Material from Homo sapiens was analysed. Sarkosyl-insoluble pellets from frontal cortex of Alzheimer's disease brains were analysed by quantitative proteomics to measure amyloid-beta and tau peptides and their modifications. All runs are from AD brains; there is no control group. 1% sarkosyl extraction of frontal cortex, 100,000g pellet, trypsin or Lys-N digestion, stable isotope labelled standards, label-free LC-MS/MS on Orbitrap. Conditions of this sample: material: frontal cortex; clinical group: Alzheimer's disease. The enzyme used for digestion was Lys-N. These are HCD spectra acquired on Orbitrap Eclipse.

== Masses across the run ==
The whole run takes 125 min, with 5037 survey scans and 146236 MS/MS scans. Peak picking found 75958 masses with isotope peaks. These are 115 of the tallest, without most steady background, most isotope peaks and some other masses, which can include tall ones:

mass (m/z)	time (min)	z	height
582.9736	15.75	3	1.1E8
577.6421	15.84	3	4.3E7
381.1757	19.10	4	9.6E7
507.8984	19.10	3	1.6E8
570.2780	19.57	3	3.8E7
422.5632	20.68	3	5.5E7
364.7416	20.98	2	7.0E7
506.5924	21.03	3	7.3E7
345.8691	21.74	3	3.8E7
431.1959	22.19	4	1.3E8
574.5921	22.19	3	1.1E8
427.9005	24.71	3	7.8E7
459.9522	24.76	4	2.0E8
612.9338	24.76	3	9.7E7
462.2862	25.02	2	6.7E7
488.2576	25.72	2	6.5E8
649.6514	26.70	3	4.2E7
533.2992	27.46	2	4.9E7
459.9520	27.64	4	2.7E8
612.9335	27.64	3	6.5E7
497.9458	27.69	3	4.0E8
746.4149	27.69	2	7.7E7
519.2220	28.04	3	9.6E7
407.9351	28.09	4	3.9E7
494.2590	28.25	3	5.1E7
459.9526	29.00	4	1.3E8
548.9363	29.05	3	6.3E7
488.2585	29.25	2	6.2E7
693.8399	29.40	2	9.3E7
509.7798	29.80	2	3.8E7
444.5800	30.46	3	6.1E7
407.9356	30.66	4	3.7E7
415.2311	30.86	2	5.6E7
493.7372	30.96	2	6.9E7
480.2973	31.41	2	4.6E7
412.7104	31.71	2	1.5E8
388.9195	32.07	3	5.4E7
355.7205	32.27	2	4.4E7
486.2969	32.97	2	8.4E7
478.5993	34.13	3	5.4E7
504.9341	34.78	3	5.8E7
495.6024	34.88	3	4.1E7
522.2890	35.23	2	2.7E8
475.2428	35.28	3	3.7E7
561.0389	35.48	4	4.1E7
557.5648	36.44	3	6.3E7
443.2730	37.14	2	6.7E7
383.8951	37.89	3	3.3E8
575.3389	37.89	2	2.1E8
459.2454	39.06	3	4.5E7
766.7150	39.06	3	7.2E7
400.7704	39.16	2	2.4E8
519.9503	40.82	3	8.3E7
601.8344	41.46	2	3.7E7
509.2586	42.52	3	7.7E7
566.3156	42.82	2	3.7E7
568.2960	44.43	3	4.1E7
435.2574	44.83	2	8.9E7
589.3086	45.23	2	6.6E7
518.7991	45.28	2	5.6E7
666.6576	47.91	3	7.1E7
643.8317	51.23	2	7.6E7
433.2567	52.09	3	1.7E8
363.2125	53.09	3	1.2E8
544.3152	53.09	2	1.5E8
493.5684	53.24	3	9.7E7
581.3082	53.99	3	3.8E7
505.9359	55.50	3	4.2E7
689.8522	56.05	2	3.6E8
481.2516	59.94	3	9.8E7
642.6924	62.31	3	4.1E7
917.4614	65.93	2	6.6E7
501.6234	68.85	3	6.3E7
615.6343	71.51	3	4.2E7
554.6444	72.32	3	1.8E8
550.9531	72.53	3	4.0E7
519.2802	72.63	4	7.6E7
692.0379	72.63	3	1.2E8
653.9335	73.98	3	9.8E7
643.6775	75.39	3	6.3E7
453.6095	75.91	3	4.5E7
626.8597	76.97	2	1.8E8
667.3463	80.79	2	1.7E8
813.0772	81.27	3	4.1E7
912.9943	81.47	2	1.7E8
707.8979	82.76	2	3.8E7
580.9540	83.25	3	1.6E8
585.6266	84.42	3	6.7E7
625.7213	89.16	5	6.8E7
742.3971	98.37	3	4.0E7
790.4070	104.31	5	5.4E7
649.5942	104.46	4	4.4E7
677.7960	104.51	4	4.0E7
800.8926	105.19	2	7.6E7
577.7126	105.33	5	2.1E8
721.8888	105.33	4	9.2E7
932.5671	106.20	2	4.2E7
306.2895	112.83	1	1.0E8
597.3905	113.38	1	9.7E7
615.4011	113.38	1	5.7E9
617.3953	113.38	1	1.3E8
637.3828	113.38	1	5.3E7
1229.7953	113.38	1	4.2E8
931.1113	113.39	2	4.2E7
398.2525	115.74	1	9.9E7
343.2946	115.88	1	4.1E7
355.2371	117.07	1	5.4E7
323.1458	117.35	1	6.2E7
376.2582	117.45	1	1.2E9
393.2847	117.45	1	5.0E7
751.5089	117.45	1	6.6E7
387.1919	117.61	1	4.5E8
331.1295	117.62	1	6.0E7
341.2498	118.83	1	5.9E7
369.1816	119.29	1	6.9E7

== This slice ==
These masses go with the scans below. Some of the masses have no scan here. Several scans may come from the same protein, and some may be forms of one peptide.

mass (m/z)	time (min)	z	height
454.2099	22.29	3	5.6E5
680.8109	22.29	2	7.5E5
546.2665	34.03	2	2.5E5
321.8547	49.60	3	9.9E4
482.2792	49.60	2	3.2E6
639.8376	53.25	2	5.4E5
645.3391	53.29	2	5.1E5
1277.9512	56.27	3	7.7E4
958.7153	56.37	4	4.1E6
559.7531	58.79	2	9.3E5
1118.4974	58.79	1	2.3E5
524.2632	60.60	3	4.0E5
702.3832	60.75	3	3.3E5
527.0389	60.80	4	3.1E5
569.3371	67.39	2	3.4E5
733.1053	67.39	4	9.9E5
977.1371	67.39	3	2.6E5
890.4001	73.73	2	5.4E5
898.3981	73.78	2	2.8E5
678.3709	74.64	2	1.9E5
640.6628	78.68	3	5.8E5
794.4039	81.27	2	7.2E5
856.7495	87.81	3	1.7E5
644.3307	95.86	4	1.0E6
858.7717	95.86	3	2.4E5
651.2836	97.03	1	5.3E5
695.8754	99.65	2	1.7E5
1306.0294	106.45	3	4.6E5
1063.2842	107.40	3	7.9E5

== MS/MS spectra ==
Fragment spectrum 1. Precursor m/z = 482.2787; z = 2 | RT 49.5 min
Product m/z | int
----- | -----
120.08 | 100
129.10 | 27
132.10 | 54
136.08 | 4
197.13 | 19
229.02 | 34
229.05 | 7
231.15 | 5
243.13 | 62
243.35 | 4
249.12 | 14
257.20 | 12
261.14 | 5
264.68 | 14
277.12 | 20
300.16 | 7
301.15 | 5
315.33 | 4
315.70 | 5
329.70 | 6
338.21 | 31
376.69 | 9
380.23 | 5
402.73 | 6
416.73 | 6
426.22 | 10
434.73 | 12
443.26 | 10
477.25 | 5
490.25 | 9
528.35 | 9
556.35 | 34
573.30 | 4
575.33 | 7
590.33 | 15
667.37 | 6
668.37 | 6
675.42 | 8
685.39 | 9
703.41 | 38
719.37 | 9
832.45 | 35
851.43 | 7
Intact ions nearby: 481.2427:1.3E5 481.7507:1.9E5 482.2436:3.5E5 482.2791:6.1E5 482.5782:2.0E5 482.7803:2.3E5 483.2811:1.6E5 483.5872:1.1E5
Best match: KKGEIFEL
Match confidence: 99%
Close rivals: none in contention
Source protein: AP-2 complex subunit beta (AP2B1, P63010) (or a close relative)
Fragment ions: 120.08 -> Imm-F; 243.13 -> y2-H2O; 132.10 -> y1; 703.41 -> b6; 832.45 -> b7; 556.35 -> b5; 277.12 -> internal FE; 249.12 -> internal FE-CO; 257.20 -> b2; 443.26 -> b4; 685.39 -> b6-H2O; 675.42 -> a6; 300.16 -> internal GEI; 416.73 -> b7++; 261.14 -> y2

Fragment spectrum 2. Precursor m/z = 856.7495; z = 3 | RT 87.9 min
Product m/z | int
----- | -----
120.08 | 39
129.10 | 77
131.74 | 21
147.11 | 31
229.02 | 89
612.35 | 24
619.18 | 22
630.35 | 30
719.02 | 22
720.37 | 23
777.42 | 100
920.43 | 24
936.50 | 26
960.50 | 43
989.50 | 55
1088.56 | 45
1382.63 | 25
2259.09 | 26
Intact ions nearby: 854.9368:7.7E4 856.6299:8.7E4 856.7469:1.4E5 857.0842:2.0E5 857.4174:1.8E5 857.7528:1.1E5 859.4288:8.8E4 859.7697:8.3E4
Best match: KDVSSLFPDVVNC(+57.02)M(+15.99)QTDNLELK
Match confidence: 90%
Close rivals: none in contention
Source protein: AP-2 complex subunit beta (AP2B1, P63010)
Fragment ions: 777.42 -> b7; 129.10 -> y1-H2O; 989.50 -> b9; 1088.56 -> b10; 960.50 -> y8; 120.08 -> Imm-F; 147.11 -> y1; 630.35 -> b6; 612.35 -> b6-H2O

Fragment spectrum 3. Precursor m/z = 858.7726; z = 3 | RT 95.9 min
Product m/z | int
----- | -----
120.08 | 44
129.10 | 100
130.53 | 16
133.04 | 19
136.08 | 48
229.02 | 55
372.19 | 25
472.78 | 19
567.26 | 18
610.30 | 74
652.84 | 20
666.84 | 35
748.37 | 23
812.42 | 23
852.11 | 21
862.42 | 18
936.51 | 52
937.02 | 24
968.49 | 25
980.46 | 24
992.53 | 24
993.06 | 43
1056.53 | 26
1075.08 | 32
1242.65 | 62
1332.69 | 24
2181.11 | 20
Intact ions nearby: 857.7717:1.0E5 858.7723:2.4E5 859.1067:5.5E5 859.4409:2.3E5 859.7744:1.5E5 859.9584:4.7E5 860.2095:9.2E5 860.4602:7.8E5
Best match: KC(+57.02)RAPEVSQYIYQVYDSILKN
Match confidence: 90%
Close rivals: none in contention
Source protein: AP-2 complex subunit beta (AP2B1, P63010)
Fragment ions: 610.30 -> b10++; 1242.65 -> y10; 136.08 -> Imm-Y; 666.84 -> b11++; 1056.53 -> b9; 1332.69 -> b11; 812.42 -> b13++; 748.37 -> b12++; 133.04 -> Imm-C(cam)

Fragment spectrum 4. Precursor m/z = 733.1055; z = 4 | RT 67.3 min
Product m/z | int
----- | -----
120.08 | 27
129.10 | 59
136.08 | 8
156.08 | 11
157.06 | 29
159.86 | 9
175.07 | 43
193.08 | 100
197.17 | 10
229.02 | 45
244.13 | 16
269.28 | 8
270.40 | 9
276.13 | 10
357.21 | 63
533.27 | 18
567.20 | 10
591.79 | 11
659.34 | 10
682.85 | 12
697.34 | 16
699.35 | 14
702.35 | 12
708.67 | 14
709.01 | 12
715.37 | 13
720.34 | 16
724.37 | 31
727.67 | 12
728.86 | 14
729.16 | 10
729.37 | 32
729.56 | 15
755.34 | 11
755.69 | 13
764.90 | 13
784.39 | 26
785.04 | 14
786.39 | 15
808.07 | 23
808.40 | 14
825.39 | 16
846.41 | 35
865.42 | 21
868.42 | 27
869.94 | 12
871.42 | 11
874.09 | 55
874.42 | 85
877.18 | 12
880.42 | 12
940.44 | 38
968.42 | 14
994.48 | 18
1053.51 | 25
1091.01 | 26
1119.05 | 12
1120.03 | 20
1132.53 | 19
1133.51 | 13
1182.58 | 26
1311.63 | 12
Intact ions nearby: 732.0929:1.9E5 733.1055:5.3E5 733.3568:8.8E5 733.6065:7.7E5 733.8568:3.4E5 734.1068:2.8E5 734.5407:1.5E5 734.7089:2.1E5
Best match: KDIPNENELQFQIKEC(+57.02)HLNADTVSS
Match confidence: 99%
Close rivals: none in contention
Source protein: AP-2 complex subunit beta (AP2B1, P63010)
Fragment ions: 193.08 -> y2; 357.21 -> b3; 175.07 -> y2-H2O; 940.44 -> b8; 846.41 -> b21+++; 120.08 -> Imm-F; 784.39 -> b19+++; 1053.51 -> b9; 808.07 -> b20+++; 697.34 -> b6; 244.13 -> b2; 720.34 -> b12-NH3++; 708.67 -> b17+++; 728.86 -> b12++; 1119.05 -> b18++; 1311.63 -> b11-NH3

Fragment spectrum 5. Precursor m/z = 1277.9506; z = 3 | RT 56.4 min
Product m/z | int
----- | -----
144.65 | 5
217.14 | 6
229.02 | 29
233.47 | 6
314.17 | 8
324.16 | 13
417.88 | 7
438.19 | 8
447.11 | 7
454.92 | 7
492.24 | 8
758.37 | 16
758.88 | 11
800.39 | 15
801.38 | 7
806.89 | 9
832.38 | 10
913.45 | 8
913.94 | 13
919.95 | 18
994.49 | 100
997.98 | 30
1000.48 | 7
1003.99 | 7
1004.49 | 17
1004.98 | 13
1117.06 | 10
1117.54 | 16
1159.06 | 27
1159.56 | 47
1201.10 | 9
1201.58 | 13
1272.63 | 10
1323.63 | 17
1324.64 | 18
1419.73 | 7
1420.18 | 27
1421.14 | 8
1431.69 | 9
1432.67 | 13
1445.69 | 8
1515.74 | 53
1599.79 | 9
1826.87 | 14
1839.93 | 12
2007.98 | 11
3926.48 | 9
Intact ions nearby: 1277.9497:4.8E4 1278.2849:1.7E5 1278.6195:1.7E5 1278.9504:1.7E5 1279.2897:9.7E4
Best match: KEATADQGSRLESAAPPEPAPEPAPQPDPRPDSQPTP
Match confidence: 90%
Close rivals: none in contention
Source protein: Proline-rich transmembrane protein 2 (PRRT2, Q7Z6L0)
Fragment ions: 994.49 -> y9; 1515.74 -> b15; 1159.56 -> y22++ isotope; 1159.06 -> y22++; 919.95 -> b18++; 1004.49 -> b20++ isotope; 758.37 -> b15++; 800.39 -> y15++; 324.16 -> internal PPE; 1117.06 -> b22++; 1431.69 -> y13; 806.89 -> b16++; 1201.10 -> b24++; 1599.79 -> y15; 492.24 -> internal PPEPA; 913.45 -> y17++; 314.17 -> y3; 1003.99 -> b20++; 801.38 -> b8

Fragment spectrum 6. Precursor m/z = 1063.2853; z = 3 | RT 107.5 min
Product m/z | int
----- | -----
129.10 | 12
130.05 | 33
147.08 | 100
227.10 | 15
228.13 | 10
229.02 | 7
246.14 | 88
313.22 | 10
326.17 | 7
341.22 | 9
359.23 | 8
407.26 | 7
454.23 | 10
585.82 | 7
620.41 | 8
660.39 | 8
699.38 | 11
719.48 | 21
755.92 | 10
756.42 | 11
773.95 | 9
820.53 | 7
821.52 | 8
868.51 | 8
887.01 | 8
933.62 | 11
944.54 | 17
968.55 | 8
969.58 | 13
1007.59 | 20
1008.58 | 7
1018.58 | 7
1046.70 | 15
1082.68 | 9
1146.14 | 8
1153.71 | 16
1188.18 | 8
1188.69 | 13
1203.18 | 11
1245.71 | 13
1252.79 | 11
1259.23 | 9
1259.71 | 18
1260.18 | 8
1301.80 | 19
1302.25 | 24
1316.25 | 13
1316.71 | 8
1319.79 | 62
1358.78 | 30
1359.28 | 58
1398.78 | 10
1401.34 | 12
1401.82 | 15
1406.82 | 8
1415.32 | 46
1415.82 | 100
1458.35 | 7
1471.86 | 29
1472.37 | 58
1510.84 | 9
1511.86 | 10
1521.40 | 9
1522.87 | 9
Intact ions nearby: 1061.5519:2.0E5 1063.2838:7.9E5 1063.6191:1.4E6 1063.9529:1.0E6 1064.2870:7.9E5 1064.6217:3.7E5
Best match: KLAPPLVTLLSGEPEVQYVALRNINLIVQ
Match confidence: 99%
Close rivals: none in contention
Source protein: AP-2 complex subunit beta (AP2B1, P63010)
Fragment ions: 147.08 -> y1; 1415.82 -> y12; 246.14 -> y2; 1319.79 -> b13; 1359.28 -> b25++ isotope; 1472.37 -> b27++ isotope; 1415.32 -> b26++; 130.05 -> y1-NH3; 1358.78 -> b25++; 1471.86 -> b27++; 719.48 -> b7; 1301.80 -> b13-H2O; 1153.71 -> y10; 1046.70 -> b10; 227.10 -> internal EP; 1188.69 -> b22++ isotope; 969.58 -> y8; 933.62 -> b9; 1252.79 -> y11; 454.23 -> internal PEVQ; 228.13 -> y2-H2O; 313.22 -> b3; 341.22 -> y3-H2O; 1521.40 -> b28++; 1082.68 -> y9; 660.39 -> b13++; 359.23 -> y3; 968.55 -> b18++; 887.01 -> b17++; 1406.82 -> b26-NH3++; 1188.18 -> b22++; 620.41 -> b6; 326.17 -> internal PEV; 407.26 -> internal PPLV; 820.53 -> b8

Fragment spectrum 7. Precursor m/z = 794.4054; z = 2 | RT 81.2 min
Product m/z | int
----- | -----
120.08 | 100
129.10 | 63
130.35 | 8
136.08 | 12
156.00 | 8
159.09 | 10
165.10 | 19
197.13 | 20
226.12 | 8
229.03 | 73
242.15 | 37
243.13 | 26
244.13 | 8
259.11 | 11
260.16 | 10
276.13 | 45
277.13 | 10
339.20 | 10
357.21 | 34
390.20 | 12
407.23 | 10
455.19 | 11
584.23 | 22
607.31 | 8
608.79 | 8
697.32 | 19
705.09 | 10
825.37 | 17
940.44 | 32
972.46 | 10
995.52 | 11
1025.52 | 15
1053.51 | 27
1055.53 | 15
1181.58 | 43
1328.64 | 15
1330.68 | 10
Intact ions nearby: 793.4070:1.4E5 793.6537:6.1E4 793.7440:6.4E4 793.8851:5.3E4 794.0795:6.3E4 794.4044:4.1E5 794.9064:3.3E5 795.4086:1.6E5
Compared with scan 4, the neutral mass is about 1341.60 Da lighter. The peaks in common include scan 4's b2, b3, b8 and b9.
Best match: KDIPNENELQFQI
Match confidence: 99%
Close rivals: none in contention
Source protein: AP-2 complex subunit beta (AP2B1, P63010)
Fragment ions: 120.08 -> Imm-F; 276.13 -> internal QF; 1181.58 -> b10; 242.15 -> y2-H2O; 357.21 -> b3; 940.44 -> b8; 1053.51 -> b9; 243.13 -> y2-NH3; 584.23 -> internal PNENE; 1328.64 -> b11; 1025.52 -> a9; 390.20 -> y3-NH3; 455.19 -> internal PNEN; 339.20 -> b3-H2O; 260.16 -> y2; 407.23 -> y3; 226.12 -> b2-H2O; 244.13 -> b2

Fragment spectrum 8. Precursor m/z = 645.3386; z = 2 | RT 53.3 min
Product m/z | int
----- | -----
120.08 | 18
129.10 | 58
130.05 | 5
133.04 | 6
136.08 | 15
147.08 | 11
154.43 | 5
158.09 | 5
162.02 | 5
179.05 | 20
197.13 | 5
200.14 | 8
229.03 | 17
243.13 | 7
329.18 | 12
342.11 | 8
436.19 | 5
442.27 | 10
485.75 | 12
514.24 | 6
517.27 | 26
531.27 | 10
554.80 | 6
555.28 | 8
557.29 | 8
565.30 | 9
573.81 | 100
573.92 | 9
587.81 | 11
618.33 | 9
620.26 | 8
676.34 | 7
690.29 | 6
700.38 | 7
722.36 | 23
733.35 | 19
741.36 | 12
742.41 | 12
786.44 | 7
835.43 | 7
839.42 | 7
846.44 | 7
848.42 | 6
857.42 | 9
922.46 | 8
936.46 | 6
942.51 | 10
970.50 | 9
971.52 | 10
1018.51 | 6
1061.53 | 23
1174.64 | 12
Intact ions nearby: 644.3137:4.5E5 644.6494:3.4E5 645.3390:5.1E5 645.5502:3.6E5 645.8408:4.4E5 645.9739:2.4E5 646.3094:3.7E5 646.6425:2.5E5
Best match: KAELN(+0.98)GKDGFIP
Match confidence: 99%
Close rivals: none in contention
Source protein: Growth factor receptor-bound protein 2 (GRB2, P62993)
Fragment ions: 1061.53 -> b10; 120.08 -> Imm-F; 329.18 -> b3; 742.41 -> b7; 587.81 -> b11++; 442.27 -> b4; 531.27 -> b10++; 857.42 -> b8; 557.29 -> b5; 200.14 -> b2; 839.42 -> b8-H2O; 848.42 -> y8

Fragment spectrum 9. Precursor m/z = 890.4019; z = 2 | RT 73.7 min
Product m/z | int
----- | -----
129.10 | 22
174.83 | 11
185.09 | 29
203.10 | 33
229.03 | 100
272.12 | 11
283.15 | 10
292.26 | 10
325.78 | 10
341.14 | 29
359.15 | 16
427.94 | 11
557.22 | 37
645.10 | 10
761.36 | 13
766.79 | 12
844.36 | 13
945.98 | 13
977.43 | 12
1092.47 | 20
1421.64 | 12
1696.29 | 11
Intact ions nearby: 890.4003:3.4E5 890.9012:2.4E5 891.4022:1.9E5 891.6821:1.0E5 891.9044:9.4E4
Best match: (+42.01)-AASSSEISEMKGVEESP
Match confidence: 90%
Close rivals: none in contention
Source protein: Proline-rich transmembrane protein 2 (PRRT2, Q7Z6L0)
Fragment ions: 557.22 -> b6-H2O; 203.10 -> y2; 185.09 -> b2; 341.14 -> b4-H2O; 1092.47 -> y10; 359.15 -> b4; 1421.64 -> y13; 272.12 -> b3

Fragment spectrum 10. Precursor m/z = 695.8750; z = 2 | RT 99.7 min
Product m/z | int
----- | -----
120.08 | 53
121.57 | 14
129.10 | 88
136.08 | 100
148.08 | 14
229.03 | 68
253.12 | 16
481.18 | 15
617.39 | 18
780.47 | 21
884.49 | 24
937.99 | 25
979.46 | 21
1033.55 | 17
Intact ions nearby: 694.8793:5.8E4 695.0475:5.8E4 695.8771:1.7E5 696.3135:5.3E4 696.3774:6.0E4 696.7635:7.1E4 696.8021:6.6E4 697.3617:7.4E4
Best match: KLVYLYLMNYA
Match confidence: 90%
Close rivals: none in contention
Source protein: AP-2 complex subunit beta (AP2B1, P63010) (or a close relative)
Fragment ions: 136.08 -> Imm-Y; 780.47 -> b6; 617.39 -> b5; 253.12 -> y2; 481.18 -> y4-NH3

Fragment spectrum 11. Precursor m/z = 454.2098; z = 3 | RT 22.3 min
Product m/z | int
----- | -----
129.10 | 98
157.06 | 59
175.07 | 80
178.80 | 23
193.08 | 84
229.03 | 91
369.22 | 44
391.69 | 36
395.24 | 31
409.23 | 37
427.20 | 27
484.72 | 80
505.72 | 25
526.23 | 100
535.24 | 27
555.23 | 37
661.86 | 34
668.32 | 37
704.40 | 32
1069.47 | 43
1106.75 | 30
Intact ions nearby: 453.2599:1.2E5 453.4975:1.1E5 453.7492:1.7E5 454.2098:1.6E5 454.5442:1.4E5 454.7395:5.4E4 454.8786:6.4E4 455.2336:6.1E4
Best match: KEC(+57.02)HLNADTVSS
Match confidence: 99%
Close rivals: none in contention
Source protein: AP-2 complex subunit beta (AP2B1, P63010)
Fragment ions: 526.23 -> b9-H2O++; 193.08 -> y2; 484.72 -> b8++; 175.07 -> y2-H2O; 1069.47 -> b9; 668.32 -> b5; 555.23 -> b4; 391.69 -> b6++; 427.20 -> b7++; 535.24 -> b9++

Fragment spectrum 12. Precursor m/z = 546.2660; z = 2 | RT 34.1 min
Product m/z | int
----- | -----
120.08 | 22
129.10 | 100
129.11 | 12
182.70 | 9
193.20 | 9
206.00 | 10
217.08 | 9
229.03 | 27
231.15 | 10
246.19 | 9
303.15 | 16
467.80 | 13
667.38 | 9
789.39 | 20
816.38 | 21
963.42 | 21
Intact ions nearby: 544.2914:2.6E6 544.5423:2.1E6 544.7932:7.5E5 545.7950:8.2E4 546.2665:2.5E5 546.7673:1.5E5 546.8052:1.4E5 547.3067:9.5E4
Best match: KFGNDVQHF
Match confidence: 90%
Close rivals: none in contention
Source protein: Growth factor receptor-bound protein 2 (GRB2, P62993)
Fragment ions: 120.08 -> Imm-F; 816.38 -> y7; 963.42 -> y8; 789.39 -> b7; 303.15 -> y2

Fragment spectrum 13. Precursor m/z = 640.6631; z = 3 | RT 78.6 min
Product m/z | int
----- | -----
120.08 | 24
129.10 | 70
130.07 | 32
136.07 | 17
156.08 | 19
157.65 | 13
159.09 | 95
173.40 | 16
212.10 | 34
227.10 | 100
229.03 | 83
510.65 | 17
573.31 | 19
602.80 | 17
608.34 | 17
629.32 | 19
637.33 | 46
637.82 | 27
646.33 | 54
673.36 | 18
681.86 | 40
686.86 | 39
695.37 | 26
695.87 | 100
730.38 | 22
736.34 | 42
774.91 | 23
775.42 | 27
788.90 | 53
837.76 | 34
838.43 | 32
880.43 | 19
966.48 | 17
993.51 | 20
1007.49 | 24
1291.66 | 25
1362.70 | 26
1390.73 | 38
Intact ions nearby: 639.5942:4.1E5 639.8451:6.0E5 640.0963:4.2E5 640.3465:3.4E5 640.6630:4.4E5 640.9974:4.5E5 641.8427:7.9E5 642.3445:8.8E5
Best match: KGWFGARVTNSSVWVEP
Match confidence: 90%
Close rivals: none in contention
Source protein: F-box only protein 2 (FBXO2, Q9UK22)
Fragment ions: 695.87 -> b13++; 227.10 -> y2-H2O; 159.09 -> Imm-W; 646.33 -> b12++; 788.90 -> b14++; 637.33 -> y11++; 686.86 -> b13-H2O++; 1390.73 -> b13; 838.43 -> b15++; 637.82 -> b12-NH3++; 1291.66 -> b12; 120.08 -> Imm-F; 774.91 -> y14++; 629.32 -> b6-H2O

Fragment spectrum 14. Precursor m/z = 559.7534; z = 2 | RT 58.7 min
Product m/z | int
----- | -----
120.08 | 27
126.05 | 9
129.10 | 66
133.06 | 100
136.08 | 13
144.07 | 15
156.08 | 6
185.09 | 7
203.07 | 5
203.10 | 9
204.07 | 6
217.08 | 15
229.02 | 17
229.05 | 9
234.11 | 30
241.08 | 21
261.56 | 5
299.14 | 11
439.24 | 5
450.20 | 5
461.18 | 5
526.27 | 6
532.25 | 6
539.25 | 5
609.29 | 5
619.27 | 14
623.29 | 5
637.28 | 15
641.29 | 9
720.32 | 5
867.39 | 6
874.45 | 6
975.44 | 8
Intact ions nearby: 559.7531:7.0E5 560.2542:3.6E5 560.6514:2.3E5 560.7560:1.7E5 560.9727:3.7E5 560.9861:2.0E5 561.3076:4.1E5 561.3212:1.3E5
Best match: (+42.01)-TDSKYFTTN
Match confidence: 85%
Close rivals: another sequence or form (15%)
Source protein: AP-2 complex subunit beta (AP2B1, P63010)
Fragment ions: 133.06 -> y1; 234.11 -> y2; 120.08 -> Imm-F; 241.08 -> b2-H2O; 637.28 -> b5; 144.07 -> b1; 217.08 -> y2-NH3; 619.27 -> b5-H2O; 136.08 -> Imm-Y; 203.10 -> internal TT; 975.44 -> y8; 185.09 -> internal TT-H2O; 526.27 -> internal SKYF; 867.39 -> b7-H2O; 609.29 -> a5; 203.07 -> internal DS

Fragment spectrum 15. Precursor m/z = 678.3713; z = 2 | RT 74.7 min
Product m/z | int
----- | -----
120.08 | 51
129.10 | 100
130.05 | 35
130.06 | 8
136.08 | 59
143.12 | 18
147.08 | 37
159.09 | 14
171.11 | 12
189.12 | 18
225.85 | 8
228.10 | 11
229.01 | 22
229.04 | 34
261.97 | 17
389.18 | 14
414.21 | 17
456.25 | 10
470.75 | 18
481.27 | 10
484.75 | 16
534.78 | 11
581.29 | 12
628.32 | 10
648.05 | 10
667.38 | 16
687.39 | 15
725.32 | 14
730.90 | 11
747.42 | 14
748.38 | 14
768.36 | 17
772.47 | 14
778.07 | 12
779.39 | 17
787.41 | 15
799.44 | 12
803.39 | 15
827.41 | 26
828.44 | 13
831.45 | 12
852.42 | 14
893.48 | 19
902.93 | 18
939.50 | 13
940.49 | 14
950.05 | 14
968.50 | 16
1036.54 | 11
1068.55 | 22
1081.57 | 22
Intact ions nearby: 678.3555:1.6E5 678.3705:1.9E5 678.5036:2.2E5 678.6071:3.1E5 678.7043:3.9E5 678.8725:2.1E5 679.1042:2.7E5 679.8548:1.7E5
Best match: KMEPLNNLQVAV
Match confidence: 90%
Close rivals: none in contention
Source protein: AP-2 complex subunit beta (AP2B1, P63010) (or a close relative)
Fragment ions: 827.41 -> b7; 1068.55 -> b9; 470.75 -> b8++; 189.12 -> y2; 414.21 -> b7++; 389.18 -> b3; 940.49 -> b8; 171.11 -> y2-H2O; 534.78 -> b9++

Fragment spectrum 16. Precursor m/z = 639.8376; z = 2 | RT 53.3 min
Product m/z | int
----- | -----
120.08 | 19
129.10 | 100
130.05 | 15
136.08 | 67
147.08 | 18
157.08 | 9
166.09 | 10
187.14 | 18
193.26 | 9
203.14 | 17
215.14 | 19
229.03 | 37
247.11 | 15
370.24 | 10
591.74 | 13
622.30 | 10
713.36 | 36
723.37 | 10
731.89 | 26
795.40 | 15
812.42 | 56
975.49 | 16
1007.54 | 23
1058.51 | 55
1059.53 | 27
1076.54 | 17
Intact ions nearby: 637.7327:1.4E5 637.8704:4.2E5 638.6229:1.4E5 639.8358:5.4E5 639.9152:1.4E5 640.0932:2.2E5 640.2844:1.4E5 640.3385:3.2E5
Best match: KLQN(+0.98)NNVYTIA
Match confidence: 60%
Close rivals: KLQNNN(+0.98)VYTIA (25%); KLQNN(+0.98)NVYTIA (10%)
Source protein: AP-2 complex subunit beta (AP2B1, P63010)
Fragment ions, assuming the first: 136.08 -> Imm-Y; 812.42 -> b7; 713.36 -> b6; 215.14 -> internal TI; 187.14 -> internal TI-CO; 203.14 -> y2; 1076.54 -> b9; 975.49 -> b8; 795.40 -> b7-NH3; 370.24 -> b3

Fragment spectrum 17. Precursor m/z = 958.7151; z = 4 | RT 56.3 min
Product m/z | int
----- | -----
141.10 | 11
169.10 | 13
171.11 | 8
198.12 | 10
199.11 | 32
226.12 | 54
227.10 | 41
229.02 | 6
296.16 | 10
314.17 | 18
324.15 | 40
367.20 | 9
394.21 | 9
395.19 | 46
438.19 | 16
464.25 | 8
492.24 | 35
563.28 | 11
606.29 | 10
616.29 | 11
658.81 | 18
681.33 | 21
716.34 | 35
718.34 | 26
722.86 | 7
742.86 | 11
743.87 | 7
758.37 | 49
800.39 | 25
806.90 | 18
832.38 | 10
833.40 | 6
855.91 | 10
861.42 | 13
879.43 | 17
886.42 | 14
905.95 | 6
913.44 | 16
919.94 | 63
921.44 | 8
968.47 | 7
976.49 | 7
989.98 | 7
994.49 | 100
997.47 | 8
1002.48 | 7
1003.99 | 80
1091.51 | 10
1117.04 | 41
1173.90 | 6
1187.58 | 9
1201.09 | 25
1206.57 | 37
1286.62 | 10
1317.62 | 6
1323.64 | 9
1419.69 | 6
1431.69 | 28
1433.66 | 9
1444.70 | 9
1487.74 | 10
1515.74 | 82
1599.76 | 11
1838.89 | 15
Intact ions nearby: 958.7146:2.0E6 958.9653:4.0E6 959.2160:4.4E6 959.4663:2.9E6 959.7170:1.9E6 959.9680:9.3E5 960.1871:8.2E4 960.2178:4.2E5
Same neutral mass as scan 5, at another charge and at about the same time. Recurring here: that scan's b22++, b24++, y3, y9, y13, y15, y15++ and y17++.
Best match: KEATADQGSRLESAAPPEPAPEPAPQPDPRPDSQPTP
Match confidence: 90%
Close rivals: none in contention
Source protein: Proline-rich transmembrane protein 2 (PRRT2, Q7Z6L0)
Fragment ions: 994.49 -> y9; 1515.74 -> b15; 1003.99 -> b20++; 919.94 -> b18++; 226.12 -> internal PQ; 758.37 -> b15++; 395.19 -> internal APPE; 227.10 -> internal PE; 1117.04 -> b22++; 324.15 -> internal PPE; 1206.57 -> y11; 492.24 -> internal PPEPA; 716.34 -> y13++; 199.11 -> y2-H2O; 1431.69 -> y13; 800.39 -> y15++; 1201.09 -> b24++; 681.33 -> internal PRPDSQ; 806.90 -> b16++; 658.81 -> y12-H2O++; 314.17 -> y3; 879.43 -> y8-H2O; 438.19 -> internal PQPD; 913.44 -> y17++; 1838.89 -> b18; 169.10 -> internal AP; 1599.76 -> y15; 616.29 -> b6; 563.28 -> internal PAPEPA; 742.86 -> y14-H2O++; 141.10 -> internal AP-CO; 1286.62 -> b12; 855.91 -> y16-H2O++; 1487.74 -> a15; 296.16 -> y3-H2O; 606.29 -> internal PAPQPD; 198.12 -> internal PQ-CO; 1091.51 -> y10-H2O; 1444.70 -> b14; 394.21 -> internal PAPQ; 997.47 -> y19++; 976.49 -> y9-H2O; 968.47 -> b19++; 722.86 -> b14++; 1317.62 -> y12-NH3; 833.40 -> b25+++; 1419.69 -> b28++

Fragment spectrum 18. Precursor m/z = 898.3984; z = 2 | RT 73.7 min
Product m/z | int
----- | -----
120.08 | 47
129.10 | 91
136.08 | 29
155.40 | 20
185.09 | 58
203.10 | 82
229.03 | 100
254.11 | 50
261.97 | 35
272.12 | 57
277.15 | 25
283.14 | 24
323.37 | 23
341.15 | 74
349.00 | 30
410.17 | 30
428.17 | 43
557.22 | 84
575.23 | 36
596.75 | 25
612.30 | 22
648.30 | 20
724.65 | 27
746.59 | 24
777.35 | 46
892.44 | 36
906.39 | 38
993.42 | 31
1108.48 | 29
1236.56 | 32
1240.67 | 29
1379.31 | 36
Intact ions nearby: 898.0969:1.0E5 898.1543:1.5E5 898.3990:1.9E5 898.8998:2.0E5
Relative to scan 9, this peptide measures about 15.99 Da heavier. The peaks in common include that scan's b2, b3 and y2. Shifted by that mass: scan 9's y10 to 1108.48.
Best match: (+42.01)-AASSSEISEM(+15.99)KGVEESP
Match confidence: 90%
Close rivals: none in contention
Source protein: Proline-rich transmembrane protein 2 (PRRT2, Q7Z6L0)
Fragment ions: 557.22 -> b6-H2O; 203.10 -> y2; 341.15 -> b4-H2O; 185.09 -> b2; 272.12 -> b3; 254.11 -> b3-H2O; 428.17 -> b5-H2O; 575.23 -> b6; 1108.48 -> y10

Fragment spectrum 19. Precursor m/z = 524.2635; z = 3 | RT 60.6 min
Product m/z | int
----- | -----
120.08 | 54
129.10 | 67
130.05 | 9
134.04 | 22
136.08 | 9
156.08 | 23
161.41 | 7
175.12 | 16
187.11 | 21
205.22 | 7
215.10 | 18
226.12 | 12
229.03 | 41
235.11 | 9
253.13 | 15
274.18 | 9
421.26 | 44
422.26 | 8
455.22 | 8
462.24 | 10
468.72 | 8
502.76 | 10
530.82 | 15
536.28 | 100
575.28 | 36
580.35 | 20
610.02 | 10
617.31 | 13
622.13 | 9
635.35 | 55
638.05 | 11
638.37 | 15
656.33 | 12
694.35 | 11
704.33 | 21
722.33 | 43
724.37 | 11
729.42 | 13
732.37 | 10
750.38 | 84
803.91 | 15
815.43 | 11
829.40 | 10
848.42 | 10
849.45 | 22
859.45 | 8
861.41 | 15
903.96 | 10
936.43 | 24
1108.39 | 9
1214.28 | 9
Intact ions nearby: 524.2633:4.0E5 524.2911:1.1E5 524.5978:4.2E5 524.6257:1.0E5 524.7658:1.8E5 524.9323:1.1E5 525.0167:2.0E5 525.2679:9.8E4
Best match: KEYATEVDVDFVR
Match confidence: 99%
Close rivals: none in contention
Source protein: AP-2 complex subunit beta (AP2B1, P63010) (or a close relative)
Fragment ions: 536.28 -> y4; 750.38 -> y6; 635.35 -> y5; 120.08 -> Imm-F; 421.26 -> y3; 722.33 -> b6; 575.28 -> b5-H2O; 936.43 -> b8; 849.45 -> y7; 187.11 -> internal VD-CO; 704.33 -> b6-H2O; 215.10 -> internal VD; 175.12 -> y1; 732.37 -> y6-H2O; 136.08 -> Imm-Y; 235.11 -> internal YA; 274.18 -> y2; 468.72 -> b8++

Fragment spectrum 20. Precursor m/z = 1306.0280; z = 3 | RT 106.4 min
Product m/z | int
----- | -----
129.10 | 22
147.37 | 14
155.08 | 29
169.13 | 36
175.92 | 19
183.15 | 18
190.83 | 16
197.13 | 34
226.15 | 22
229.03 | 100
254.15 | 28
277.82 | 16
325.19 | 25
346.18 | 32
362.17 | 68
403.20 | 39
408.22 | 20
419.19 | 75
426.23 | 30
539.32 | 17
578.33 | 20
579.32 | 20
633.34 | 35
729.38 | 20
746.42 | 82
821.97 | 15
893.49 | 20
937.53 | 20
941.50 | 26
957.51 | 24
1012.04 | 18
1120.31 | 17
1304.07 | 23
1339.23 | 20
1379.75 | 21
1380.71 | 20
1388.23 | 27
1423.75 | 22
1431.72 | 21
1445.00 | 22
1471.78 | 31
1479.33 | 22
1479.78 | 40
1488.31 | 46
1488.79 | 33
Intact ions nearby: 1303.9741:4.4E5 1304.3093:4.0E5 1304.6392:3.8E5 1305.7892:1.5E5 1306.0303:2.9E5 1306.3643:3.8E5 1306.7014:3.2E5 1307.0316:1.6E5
Best match: KNSFGVIPSTPLAIHTPLMPNQSIDVSLPLNTLGPVM(+15.99) with an M+1 precursor
Match confidence: 55%
Close rivals: another sequence or form (45%)
Source protein: AP-2 complex subunit beta (AP2B1, P63010), if the peptide is right
Fragment ions: 746.42 -> b7; 419.19 -> y4; 362.17 -> y3; 1479.78 -> b28++; 633.34 -> b6; 426.23 -> internal PLNT; 254.15 -> internal GPV; 325.19 -> internal PLN; 957.51 -> y9; 1379.75 -> b26++; 937.53 -> b18++; 729.38 -> b7-NH3; 539.32 -> internal PLNTL

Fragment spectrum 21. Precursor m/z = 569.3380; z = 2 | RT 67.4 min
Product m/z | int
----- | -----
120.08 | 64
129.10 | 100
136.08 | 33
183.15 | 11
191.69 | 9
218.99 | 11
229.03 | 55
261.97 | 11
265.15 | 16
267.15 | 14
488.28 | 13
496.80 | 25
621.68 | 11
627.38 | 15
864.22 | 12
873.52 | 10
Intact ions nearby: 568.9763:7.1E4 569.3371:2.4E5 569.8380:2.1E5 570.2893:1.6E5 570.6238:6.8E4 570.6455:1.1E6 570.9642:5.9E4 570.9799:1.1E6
Best match: KQEIKVFFV
Match confidence: 75%
Close rivals: another sequence or form (25%)
Source protein: AP-2 complex subunit beta (AP2B1, P63010), if the peptide is right
Fragment ions: 120.08 -> Imm-F; 265.15 -> y2; 627.38 -> b5; 873.52 -> b7

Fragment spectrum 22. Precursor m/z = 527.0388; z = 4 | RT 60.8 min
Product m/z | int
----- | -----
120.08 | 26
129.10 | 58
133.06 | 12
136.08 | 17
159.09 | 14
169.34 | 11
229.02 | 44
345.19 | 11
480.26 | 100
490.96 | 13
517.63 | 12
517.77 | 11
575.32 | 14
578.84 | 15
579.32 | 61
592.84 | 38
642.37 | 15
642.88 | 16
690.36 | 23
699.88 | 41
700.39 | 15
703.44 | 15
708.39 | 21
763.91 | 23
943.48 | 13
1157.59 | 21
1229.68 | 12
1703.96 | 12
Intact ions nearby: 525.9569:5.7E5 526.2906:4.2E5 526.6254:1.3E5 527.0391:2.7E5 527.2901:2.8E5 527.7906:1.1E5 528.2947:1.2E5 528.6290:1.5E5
Best match: KLVGLTGTREEVDQVARAY
Match confidence: 90%
Close rivals: none in contention
Source protein: Protein SCO1 homolog, mitochondrial (SCO1, O75880)
Fragment ions: 480.26 -> y4; 579.32 -> y5; 699.88 -> b13++; 592.84 -> b11++; 763.91 -> b14++; 690.36 -> y6-NH3; 136.08 -> Imm-Y; 642.37 -> b12++

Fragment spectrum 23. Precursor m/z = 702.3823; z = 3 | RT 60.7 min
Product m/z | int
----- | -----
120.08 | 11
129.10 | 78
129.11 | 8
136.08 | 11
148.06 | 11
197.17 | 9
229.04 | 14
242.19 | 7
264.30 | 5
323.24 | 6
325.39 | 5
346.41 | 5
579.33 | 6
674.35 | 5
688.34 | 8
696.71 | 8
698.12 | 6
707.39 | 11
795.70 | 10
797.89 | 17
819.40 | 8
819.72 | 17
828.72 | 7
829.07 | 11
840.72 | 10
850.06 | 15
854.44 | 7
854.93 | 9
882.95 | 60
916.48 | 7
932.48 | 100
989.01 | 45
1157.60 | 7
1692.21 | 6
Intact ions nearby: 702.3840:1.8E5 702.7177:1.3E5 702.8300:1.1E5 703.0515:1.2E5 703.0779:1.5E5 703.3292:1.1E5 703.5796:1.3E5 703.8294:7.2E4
Best match: KLVGLTGTREEVDQVARAY
Match confidence: 90%
Close rivals: none in contention
Source protein: Protein SCO1 homolog, mitochondrial (SCO1, O75880)
Fragment ions: 932.48 -> y17++; 882.95 -> y16++; 989.01 -> y18++; 797.89 -> y14++; 136.08 -> Imm-Y; 707.39 -> y6; 854.93 -> y15++ isotope; 696.71 -> precursor-NH3+++; 129.11 -> Imm-R; 242.19 -> b2; 854.44 -> y15++; 323.24 -> b3-H2O; 579.33 -> y5

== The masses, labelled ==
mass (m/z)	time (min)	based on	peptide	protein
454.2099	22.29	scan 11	KEC(+57.02)HLNADTVSS	AP2B1
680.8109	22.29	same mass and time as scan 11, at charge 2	KEC(+57.02)HLNADTVSS	AP2B1
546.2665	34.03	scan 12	KFGNDVQHF	GRB2
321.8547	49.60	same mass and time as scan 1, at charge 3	KKGEIFEL	AP2B1 (or a close relative)
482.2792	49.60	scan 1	KKGEIFEL	AP2B1 (or a close relative)
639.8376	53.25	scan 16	KLQN(+0.98)NNVYTIA (site uncertain)	AP2B1
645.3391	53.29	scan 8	KAELN(+0.98)GKDGFIP	GRB2
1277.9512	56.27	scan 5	KEATADQGSRLESAAPPEPAPEPAPQPDPRPDSQPTP	PRRT2
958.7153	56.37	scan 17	KEATADQGSRLESAAPPEPAPEPAPQPDPRPDSQPTP	PRRT2
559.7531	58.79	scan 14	(+42.01)-TDSKYFTTN	AP2B1
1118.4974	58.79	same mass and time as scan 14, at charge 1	(+42.01)-TDSKYFTTN	AP2B1
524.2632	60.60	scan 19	KEYATEVDVDFVR	AP2B1 (or a close relative)
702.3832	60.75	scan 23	KLVGLTGTREEVDQVARAY	SCO1
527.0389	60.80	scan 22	KLVGLTGTREEVDQVARAY	SCO1
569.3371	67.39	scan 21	KQEIKVFFV (uncertain)	AP2B1, if the peptide is right
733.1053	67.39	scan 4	KDIPNENELQFQIKEC(+57.02)HLNADTVSS	AP2B1
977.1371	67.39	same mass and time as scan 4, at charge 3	KDIPNENELQFQIKEC(+57.02)HLNADTVSS	AP2B1
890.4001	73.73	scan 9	(+42.01)-AASSSEISEMKGVEESP	PRRT2
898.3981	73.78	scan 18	(+42.01)-AASSSEISEM(+15.99)KGVEESP	PRRT2
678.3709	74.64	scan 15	KMEPLNNLQVAV	AP2B1 (or a close relative)
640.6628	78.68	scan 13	KGWFGARVTNSSVWVEP	FBXO2
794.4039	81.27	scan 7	KDIPNENELQFQI	AP2B1
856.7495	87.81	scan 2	KDVSSLFPDVVNC(+57.02)M(+15.99)QTDNLELK	AP2B1
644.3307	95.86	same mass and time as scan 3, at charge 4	KC(+57.02)RAPEVSQYIYQVYDSILKN	AP2B1
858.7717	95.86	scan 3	KC(+57.02)RAPEVSQYIYQVYDSILKN	AP2B1
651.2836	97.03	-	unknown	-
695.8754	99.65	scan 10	KLVYLYLMNYA	AP2B1 (or a close relative)
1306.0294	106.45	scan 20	KNSFGVIPSTPLAIHTPLMPNQSIDVSLPLNTLGPVM(+15.99) with an M+1 precursor (uncertain)	AP2B1, if the peptide is right
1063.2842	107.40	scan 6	KLAPPLVTLLSGEPEVQYVALRNINLIVQ	AP2B1

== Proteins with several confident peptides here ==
- Scans 1, 2, 3, 4, 6, 7, 10, 11, 14, 15, 16 and 19: 12 peptides of AP-2 complex subunit beta (AP2B1, P63010). These scans cover residues 2-18, 45-77, 283-311, 359-371, 796-807, 842-877 and 917-937 of its 937 residues. 4 of the peptides could also come from a close relative. Scans 20 and 21 may belong here too.
- Scans 5, 9, 17 and 18: 2 peptides of Proline-rich transmembrane protein 2 (PRRT2, Q7Z6L0). These scans cover residues 2-18 and 116-152 of its 340 residues.
- Scans 8 and 12: 2 peptides of Growth factor receptor-bound protein 2 (GRB2, P62993). These scans cover residues 38-49 and 100-108 of its 217 residues.